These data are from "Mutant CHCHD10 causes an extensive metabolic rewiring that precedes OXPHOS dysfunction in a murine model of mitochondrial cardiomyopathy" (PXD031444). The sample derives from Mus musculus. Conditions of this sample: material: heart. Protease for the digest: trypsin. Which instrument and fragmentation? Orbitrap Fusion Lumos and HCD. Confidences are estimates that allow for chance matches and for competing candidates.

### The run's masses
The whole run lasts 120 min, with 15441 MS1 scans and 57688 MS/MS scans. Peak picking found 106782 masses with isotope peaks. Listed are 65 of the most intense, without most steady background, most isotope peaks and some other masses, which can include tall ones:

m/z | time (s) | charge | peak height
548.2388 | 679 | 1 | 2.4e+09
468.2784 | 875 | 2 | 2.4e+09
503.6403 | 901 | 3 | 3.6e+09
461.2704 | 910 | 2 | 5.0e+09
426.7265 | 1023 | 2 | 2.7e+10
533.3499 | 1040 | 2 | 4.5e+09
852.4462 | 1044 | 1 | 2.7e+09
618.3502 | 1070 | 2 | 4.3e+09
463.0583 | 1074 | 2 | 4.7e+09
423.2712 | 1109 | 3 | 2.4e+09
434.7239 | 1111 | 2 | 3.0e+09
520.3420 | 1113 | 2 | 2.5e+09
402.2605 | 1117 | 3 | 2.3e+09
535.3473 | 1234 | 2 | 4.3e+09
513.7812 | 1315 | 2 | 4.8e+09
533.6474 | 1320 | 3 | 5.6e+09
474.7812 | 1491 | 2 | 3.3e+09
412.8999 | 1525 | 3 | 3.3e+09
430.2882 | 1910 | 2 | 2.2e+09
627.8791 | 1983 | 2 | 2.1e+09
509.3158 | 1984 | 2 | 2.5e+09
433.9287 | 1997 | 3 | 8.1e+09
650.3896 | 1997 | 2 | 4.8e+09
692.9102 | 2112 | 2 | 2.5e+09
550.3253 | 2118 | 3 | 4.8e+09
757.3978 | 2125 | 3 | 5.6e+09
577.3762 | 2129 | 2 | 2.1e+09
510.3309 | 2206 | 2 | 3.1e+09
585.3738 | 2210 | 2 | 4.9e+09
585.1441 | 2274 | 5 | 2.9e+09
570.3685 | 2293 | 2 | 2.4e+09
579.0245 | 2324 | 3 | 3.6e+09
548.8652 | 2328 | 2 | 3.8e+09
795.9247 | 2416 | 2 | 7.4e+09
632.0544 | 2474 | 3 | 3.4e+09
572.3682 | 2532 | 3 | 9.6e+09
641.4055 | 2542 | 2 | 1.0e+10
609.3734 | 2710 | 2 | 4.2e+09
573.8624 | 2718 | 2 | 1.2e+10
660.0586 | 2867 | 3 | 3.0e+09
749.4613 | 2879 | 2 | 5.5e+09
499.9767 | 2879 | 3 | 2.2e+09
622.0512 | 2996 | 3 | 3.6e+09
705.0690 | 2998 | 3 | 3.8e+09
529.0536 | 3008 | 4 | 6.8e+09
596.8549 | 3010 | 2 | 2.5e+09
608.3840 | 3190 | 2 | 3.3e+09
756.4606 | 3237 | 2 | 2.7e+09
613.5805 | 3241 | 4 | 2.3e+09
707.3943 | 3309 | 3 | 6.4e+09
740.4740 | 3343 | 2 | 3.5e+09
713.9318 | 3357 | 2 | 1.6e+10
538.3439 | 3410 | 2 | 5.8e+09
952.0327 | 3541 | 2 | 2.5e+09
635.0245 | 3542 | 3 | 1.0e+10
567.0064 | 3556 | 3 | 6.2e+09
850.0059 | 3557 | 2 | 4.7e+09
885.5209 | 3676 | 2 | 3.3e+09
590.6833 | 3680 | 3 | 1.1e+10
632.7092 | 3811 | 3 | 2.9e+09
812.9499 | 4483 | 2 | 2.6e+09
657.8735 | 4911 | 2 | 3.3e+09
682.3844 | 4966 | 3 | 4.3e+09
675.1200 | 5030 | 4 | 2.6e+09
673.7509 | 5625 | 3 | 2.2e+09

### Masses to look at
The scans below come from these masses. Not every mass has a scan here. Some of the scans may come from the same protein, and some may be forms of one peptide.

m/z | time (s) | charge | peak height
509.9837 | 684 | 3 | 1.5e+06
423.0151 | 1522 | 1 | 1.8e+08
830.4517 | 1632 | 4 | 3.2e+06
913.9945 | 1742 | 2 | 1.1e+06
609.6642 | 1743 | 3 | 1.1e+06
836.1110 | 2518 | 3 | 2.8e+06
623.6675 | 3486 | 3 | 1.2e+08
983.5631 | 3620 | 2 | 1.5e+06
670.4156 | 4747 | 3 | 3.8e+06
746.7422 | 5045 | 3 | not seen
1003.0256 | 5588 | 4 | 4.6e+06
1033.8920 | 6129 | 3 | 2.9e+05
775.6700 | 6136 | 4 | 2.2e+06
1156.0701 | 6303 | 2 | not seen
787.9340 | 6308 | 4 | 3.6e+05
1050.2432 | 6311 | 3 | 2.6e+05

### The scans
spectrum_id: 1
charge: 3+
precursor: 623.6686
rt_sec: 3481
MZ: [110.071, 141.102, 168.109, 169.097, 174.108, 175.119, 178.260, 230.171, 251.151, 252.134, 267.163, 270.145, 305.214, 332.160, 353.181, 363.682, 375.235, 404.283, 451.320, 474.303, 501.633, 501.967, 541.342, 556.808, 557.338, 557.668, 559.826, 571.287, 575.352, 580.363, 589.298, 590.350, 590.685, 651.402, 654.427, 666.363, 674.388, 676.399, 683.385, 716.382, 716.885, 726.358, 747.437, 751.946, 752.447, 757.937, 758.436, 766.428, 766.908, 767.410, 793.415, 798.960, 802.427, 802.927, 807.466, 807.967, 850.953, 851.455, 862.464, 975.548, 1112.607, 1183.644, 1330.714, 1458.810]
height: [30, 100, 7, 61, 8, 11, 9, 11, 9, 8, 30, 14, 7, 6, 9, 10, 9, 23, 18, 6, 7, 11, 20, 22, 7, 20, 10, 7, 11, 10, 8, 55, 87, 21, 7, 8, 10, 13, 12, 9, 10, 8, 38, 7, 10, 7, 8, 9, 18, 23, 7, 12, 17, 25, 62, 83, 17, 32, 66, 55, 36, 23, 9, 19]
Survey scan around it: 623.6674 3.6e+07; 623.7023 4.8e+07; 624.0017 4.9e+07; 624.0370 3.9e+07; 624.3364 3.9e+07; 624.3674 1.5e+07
Sequence: no peptide assigned

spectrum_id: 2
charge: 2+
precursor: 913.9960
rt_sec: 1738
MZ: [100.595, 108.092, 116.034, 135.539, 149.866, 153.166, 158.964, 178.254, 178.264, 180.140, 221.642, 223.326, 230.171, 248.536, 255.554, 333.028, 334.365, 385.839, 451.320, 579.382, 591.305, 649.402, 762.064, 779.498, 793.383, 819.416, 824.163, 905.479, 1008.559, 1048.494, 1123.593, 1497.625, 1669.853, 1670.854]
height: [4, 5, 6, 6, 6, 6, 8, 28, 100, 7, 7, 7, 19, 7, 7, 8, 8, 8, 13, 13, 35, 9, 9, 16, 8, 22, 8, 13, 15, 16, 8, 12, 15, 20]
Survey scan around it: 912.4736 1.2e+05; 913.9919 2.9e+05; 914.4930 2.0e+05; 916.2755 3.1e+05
Sequence: [TMTpro]-NGDIDNDTVQK[TMTpro] (99%)
Ion assignments:
y1	451.32
y2	579.38
b3	591.31
y4	779.50
b5	819.42
parent-NH3^2	905.48
y6	1008.56
b7	1048.49
y7	1123.59

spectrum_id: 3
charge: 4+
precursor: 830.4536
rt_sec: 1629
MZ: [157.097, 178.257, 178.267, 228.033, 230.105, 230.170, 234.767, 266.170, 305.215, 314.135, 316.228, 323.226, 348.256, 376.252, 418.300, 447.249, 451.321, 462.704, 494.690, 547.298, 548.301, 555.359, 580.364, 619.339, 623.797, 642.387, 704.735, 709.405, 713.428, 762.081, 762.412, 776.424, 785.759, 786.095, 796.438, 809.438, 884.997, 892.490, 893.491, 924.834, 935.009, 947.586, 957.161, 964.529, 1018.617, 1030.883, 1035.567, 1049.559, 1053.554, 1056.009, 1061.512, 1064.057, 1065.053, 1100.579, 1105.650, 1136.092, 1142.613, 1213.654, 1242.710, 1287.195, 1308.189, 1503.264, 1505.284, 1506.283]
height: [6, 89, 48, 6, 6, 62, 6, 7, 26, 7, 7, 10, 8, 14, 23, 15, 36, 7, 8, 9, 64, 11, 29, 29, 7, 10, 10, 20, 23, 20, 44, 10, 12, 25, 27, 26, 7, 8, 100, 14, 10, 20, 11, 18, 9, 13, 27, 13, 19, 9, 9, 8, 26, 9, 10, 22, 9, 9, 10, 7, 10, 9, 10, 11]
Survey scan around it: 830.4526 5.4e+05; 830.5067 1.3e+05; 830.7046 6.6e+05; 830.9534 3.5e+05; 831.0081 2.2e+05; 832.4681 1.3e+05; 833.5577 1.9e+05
Sequence: [TMTpro]-AGDAPSEEK[TMTpro]K[TMTpro]GEGDAAPSEEK[TMTpro] (99%)
Ion assignments:
cleaved tag	305.22
PSE internal	314.14
a1	348.26
b1	376.25
y5^2	447.25
y1	451.32
b3	548.30
y2	580.36
b4	619.34
b12^3	704.74
y3	709.41
b14^3	762.08
b14^3 iso1	762.41
b15^3	785.76
b15^3 iso1	786.10
y4	796.44
b16^3	809.44
y5	893.49
y6	964.53
y7	1035.57
b8	1061.51
b14^2	1142.61
b16^2	1213.65

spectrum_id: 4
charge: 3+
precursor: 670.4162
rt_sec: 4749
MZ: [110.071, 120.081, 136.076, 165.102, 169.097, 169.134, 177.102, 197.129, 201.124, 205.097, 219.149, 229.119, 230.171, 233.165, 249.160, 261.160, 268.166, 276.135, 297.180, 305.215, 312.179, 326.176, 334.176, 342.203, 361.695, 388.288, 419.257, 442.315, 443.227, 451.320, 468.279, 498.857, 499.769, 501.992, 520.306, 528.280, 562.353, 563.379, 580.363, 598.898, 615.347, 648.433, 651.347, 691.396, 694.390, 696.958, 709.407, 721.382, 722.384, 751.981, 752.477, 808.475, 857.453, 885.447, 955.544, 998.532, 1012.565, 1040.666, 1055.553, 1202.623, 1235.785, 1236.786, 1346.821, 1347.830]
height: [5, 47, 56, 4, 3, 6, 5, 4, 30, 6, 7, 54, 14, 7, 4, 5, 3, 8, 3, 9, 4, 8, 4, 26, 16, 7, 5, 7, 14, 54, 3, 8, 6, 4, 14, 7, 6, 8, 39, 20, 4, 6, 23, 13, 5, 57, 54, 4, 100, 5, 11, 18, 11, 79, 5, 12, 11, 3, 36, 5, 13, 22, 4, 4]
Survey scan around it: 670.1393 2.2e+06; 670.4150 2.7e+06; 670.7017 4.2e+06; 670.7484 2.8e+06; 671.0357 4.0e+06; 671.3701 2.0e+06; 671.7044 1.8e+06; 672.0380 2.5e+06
Sequence: DLLFQPVAELK[TMTpro]K[TMTpro] (99%)
Ion assignments:
immonium F	120.08
a2	201.12
b2	229.12
PVA internal	268.17
cleaved tag	305.22
b3	342.20
y2^2	442.32
y1	451.32
y3^2	498.86
y4^2	563.38
y5^2	598.90
y6^2	648.43
y7^2	696.96
y8-H2O^2	751.98
y8-NH3^2	752.48

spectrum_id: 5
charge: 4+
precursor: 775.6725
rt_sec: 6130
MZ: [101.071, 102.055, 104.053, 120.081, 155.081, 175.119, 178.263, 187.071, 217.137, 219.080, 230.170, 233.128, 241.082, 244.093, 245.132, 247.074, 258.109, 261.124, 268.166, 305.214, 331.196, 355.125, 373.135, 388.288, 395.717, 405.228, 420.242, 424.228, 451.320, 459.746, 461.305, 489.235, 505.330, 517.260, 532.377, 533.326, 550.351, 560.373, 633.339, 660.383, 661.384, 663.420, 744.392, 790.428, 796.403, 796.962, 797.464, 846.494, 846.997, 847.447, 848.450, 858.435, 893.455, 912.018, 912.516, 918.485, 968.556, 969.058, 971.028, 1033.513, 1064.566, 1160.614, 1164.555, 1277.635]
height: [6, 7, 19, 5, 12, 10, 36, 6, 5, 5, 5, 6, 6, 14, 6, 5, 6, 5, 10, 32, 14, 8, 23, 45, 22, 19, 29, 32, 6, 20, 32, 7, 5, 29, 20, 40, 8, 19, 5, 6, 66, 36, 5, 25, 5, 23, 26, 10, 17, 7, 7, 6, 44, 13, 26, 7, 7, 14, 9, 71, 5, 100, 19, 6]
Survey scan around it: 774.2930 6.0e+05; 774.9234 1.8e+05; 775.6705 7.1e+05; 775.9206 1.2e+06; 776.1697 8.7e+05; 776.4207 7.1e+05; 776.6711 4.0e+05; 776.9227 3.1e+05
Sequence: [TMTpro]-DIQEGADMLMVK[TMTpro]PGLPYLDMVR (99%)
Ion assignments:
immonium Q	101.07
immonium E	102.06
immonium M	104.05
PG internal	155.08
y1	175.12
EG internal	187.07
ML-CO internal	217.14
DM-CO internal	219.08
PY-CO internal	233.13
GAD internal	244.09
ML internal	245.13
DM internal	247.07
QE internal	258.11
PY internal	261.12
PGL internal	268.17
cleaved tag	305.21
EGAD internal	373.14
y3	405.23
b1	420.24
PYLD internal	489.24
a2	505.33
VK[TMTpro] internal	532.38
b2	533.33
y5	633.34
b3	661.38
MVK[TMTpro] internal	663.42
b4	790.43
y6	796.40
y11^2	796.96
y11^2 iso1	797.46
y12^2	846.49
y12^2 iso1	847.00
b5	847.45
b5 iso1	848.45
y7	893.46
y13^2	912.02
y13^2 iso1	912.52
b6	918.49
y14^2	968.56
y14^2 iso1	969.06
b7	1033.51
y10	1160.61
b8	1164.56
b9	1277.64

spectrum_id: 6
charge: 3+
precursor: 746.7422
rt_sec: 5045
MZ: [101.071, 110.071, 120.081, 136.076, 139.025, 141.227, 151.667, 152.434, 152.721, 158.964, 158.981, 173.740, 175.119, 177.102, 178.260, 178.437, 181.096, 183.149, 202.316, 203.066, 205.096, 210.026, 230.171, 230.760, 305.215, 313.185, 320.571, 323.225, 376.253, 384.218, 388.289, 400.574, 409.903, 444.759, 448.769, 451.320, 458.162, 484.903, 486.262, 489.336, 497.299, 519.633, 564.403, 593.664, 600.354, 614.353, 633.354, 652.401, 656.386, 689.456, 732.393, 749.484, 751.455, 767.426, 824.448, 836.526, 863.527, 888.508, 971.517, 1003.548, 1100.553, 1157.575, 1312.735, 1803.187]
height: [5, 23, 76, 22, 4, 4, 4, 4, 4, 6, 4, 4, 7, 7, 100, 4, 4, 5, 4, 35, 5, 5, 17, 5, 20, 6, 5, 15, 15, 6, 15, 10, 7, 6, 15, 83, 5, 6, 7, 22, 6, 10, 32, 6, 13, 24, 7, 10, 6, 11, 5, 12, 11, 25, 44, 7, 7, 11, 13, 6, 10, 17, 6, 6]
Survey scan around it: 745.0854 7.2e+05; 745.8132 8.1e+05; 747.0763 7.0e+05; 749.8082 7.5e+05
Sequence: [TMTpro]-AIYDGFEGFANGQIK[TMTpro] (99%)
Ion assignments:
immonium Q	101.07
immonium F	120.08
immonium Y	136.08
GF-CO internal	177.10
GF internal	205.10
cleaved tag	305.22
b1	376.25
y1	451.32
b2	489.34
y2	564.40
b3	652.40
y4	749.48
b4	767.43
b5	824.45
y5	863.53
b6	971.52
b7	1100.55
b8	1157.58

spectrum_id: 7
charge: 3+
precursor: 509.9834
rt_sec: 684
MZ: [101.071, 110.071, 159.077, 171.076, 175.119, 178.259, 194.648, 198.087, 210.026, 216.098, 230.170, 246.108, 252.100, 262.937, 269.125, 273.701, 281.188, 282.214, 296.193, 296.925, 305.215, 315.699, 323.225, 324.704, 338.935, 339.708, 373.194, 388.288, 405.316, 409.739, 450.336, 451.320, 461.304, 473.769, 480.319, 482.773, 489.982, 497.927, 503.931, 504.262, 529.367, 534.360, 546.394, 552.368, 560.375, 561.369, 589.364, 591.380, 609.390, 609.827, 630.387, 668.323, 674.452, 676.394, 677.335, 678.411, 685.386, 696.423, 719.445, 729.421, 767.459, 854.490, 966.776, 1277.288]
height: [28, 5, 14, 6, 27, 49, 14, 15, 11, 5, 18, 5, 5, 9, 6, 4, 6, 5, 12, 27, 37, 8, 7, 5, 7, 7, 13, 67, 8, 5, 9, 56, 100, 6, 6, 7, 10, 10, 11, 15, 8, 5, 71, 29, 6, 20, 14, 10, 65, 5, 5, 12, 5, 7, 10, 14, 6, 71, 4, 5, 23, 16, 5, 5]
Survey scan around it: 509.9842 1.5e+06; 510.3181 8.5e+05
Sequence: IK[TMTpro]QSASGTK[TMTpro] (99%)
Ion assignments:
immonium Q	101.07
ASG-H2O internal	198.09
ASG internal	216.10
SAS internal	246.11
b2^2	273.70
y3-H2O^2	296.19
cleaved tag	305.22
y4-H2O^2	339.71
y1	451.32
y7-H2O^2	482.77
b2-NH3	529.37
y2-H2O	534.36
b2	546.39
y2	552.37
y3-H2O	591.38
y3	609.39
b3	674.45
y4-H2O	678.41
y4	696.42
y5	767.46
y6	854.49

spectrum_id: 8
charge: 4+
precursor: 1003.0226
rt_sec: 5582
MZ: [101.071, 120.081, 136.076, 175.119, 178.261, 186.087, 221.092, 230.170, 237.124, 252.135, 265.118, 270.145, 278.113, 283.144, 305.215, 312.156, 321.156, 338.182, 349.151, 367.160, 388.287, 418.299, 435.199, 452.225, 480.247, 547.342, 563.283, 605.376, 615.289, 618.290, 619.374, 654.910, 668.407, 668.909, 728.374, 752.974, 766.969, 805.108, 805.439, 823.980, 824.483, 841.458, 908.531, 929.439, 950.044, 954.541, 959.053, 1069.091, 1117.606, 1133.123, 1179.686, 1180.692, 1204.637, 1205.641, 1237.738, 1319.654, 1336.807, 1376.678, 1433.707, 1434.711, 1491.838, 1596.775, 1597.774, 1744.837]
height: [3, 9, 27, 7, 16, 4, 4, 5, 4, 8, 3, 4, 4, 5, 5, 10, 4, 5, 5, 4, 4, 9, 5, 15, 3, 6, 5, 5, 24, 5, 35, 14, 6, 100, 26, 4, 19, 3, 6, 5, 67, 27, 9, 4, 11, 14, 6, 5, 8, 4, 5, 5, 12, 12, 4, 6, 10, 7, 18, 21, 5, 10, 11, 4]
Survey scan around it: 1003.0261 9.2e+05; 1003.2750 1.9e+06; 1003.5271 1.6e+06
Sequence: unassigned

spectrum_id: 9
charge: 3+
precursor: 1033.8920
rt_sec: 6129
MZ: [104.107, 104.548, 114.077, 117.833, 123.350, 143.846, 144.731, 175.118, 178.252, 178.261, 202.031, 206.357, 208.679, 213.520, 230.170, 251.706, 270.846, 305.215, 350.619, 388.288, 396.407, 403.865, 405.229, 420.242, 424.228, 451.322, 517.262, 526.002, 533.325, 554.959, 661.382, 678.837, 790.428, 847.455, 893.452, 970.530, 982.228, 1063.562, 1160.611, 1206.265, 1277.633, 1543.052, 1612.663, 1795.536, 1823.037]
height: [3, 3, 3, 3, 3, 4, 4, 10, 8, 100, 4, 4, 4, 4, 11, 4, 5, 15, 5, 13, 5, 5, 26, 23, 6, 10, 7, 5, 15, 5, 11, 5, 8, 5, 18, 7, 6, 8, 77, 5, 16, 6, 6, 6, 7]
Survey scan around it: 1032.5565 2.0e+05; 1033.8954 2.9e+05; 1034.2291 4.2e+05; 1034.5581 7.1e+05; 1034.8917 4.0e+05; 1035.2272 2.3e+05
Same neutral mass as scan 5, in a different charge state and at about the same time. Recurring here: that scan's b3, b4, b5, b9, y1, y3, y7 and y10.
Sequence: [TMTpro]-DIQEGADMLMVK[TMTpro]PGLPYLDMVR (99%)
Ion assignments:
y1	175.12
cleaved tag	305.22
y3	405.23
b1	420.24
b2	533.33
b3	661.38
b4	790.43
b5	847.46
y7	893.45
b12^2	970.53
y9	1063.56
y10	1160.61
b9	1277.63
y13	1823.04

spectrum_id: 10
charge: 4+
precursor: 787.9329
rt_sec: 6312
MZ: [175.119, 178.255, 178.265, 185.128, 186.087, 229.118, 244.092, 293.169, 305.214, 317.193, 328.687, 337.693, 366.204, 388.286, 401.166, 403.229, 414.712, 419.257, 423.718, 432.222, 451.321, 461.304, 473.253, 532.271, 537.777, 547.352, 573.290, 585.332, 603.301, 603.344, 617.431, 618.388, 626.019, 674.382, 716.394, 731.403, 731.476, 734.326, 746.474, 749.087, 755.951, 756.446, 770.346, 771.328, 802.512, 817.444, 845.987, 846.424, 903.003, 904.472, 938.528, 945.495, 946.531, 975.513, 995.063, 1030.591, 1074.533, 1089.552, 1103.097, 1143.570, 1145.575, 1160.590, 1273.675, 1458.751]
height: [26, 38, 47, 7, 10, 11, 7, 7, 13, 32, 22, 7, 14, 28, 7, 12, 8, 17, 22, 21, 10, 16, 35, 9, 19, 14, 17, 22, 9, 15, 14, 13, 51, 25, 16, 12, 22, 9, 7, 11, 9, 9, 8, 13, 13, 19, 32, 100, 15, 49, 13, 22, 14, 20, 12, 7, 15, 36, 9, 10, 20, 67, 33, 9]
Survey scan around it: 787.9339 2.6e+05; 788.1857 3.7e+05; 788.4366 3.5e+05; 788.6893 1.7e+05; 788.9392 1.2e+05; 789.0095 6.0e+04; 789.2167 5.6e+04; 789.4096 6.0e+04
Sequence: [TMTpro]-GGPSAGDVEAIK[TMTpro]NAIANASTLAEVER (99%)
Ion assignments:
y1	175.12
AI internal	185.13
NA internal	186.09
VE internal	229.12
AGD internal	244.09
cleaved tag	305.21
GDVE internal	401.17
y3	403.23
b2	419.26
y4	532.27
K[TMTpro]N internal	547.35
b4-H2O	585.33
y5	603.30
b4	603.34
AIK[TMTpro] internal	617.43
K[TMTpro]NA internal	618.39
b5	674.38
y6	716.39
b6	731.40
AIK[TMTpro]N internal	731.48
EAIK[TMTpro] internal	746.47
y7	817.44
b12^2	845.99
b7	846.42
b13^2	903.00
y8	904.47
b14^2	938.53
b8	945.50
y9	975.51
b15^2	995.06
b16^2	1030.59
b9	1074.53
y10	1089.55
y11-NH3	1143.57
b10	1145.58
y11	1160.59
y12	1273.68
y14	1458.75

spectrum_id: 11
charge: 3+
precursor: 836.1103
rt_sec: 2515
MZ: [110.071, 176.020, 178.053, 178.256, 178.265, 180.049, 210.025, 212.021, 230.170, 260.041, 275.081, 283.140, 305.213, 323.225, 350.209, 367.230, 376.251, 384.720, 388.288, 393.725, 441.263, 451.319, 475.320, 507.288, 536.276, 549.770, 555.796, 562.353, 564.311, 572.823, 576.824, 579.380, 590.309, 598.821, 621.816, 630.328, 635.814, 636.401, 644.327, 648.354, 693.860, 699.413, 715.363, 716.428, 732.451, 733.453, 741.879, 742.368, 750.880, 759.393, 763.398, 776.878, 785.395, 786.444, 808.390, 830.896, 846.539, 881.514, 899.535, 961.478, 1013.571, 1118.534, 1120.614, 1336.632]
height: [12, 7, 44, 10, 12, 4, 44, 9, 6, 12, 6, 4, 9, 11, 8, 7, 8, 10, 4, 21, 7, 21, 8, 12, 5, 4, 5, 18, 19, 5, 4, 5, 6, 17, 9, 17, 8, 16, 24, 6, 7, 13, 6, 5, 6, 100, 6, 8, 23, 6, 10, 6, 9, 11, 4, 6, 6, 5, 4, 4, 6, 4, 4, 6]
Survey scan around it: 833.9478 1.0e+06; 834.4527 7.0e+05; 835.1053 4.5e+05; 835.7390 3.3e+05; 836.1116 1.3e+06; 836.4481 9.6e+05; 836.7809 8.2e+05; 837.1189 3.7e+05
Sequence: [TMTpro]-AVSHSLNNC[Carbamidomethyl]VNC[Carbamidomethyl]LPGQK[TMTpro] (99%)
Ion assignments:
immonium H	110.07
NC[Carbamidomethyl] internal	275.08
PGQ internal	283.14
cleaved tag	305.21
b4^2	350.21
y4^2	367.23
b1	376.25
b5-H2O^2	384.72
b5^2	393.73
b6-H2O^2	441.26
y1	451.32
b2	475.32
b7^2	507.29
b8-NH3^2	555.80
b3	562.35
b8^2	564.31
y2	579.38
b9-NH3^2	635.81
y3	636.40
b9^2	644.33
b10^2	693.86
b4	699.41
y4-NH3	716.43
y4	733.45
b11-H2O^2	741.88
b11-NH3^2	742.37
b11^2	750.88
b5	786.44
b12^2	830.90
y5	846.54
b6-H2O	881.51
b6	899.54
b7	1013.57
y7	1120.61

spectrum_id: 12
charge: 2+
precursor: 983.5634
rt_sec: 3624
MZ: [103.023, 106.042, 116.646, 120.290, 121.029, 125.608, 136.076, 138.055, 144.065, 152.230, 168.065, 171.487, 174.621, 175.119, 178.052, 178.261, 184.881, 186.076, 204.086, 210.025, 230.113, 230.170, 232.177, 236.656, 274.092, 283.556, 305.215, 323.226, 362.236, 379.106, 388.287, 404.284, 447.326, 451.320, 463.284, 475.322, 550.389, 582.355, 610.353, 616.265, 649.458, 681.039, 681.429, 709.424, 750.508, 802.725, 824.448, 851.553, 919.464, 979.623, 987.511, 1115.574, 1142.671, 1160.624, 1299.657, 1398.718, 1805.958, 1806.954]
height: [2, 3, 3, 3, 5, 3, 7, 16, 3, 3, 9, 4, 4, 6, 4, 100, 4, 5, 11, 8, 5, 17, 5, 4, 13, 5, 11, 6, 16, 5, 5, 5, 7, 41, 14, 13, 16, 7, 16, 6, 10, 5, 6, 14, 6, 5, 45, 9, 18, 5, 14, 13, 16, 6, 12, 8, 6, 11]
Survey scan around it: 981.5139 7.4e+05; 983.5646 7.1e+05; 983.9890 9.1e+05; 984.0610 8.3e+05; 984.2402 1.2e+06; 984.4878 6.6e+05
Sequence: [TMTpro]-GTFVDYQTTVVK[TMTpro] (99%)
Ion assignments:
immonium Y	136.08
QT internal	230.11
cleaved tag	305.22
b1	362.24
y1	451.32
b2	463.28
y2	550.39
a3	582.36
b3	610.35
y3	649.46
a4	681.43
b4	709.42
y4	750.51
b5	824.45
y5	851.55
b6	987.51
b7	1115.57
y7	1142.67
b9-H2O	1299.66
b10-H2O	1398.72

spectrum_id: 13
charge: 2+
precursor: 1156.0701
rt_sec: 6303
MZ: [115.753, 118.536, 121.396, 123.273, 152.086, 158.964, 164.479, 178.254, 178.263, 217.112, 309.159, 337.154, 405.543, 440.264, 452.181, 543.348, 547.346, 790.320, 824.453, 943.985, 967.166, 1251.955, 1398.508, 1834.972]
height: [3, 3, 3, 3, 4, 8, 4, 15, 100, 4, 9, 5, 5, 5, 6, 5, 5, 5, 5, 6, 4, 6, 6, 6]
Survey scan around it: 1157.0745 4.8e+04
Sequence: unknown

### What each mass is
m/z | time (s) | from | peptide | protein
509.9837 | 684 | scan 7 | IK[TMTpro]QSASGTK[TMTpro] | Pfkp (or a close relative)
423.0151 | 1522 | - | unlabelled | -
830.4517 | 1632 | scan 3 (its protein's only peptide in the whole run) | [TMTpro]-AGDAPSEEK[TMTpro]K[TMTpro]GEGDAAPSEEK[TMTpro] | Gap43 (rests on one peptide)
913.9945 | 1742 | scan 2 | [TMTpro]-NGDIDNDTVQK[TMTpro] | Pfkp
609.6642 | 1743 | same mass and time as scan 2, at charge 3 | [TMTpro]-NGDIDNDTVQK[TMTpro] | Pfkp
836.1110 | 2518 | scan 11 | [TMTpro]-AVSHSLNNC[Carbamidomethyl]VNC[Carbamidomethyl]LPGQK[TMTpro] | Tln2
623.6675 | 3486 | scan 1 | unlabelled | -
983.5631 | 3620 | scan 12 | [TMTpro]-GTFVDYQTTVVK[TMTpro] | Tln2
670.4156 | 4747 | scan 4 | DLLFQPVAELK[TMTpro]K[TMTpro] | Pfkp
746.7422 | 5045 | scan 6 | [TMTpro]-AIYDGFEGFANGQIK[TMTpro] | Pfkp
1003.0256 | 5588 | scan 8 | unlabelled | -
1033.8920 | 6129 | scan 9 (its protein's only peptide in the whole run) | [TMTpro]-DIQEGADMLMVK[TMTpro]PGLPYLDMVR | Alad (rests on one peptide)
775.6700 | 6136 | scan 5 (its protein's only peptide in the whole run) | [TMTpro]-DIQEGADMLMVK[TMTpro]PGLPYLDMVR | Alad (rests on one peptide)
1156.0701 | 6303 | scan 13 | unlabelled | -
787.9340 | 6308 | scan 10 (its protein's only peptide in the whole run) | [TMTpro]-GGPSAGDVEAIK[TMTpro]NAIANASTLAEVER | Snrpa1 (rests on one peptide)
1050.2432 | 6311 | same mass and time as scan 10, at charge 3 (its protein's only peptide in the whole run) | [TMTpro]-GGPSAGDVEAIK[TMTpro]NAIANASTLAEVER | Snrpa1 (rests on one peptide)

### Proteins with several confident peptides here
- Scans 2, 4, 6 and 7: 4 peptides of ATP-dependent 6-phosphofructokinase, platelet type (Pfkp, Q9WUA3). These scans cover residues 150-160, 444-458, 565-573 and 725-736 of its 784 residues. 1 of the peptides could also come from a close relative.
- Scans 11 and 12: 2 peptides of Talin-2 (Tln2, Q71LX4). These scans cover residues 1194-1210 and 1800-1811 of its 2375 residues.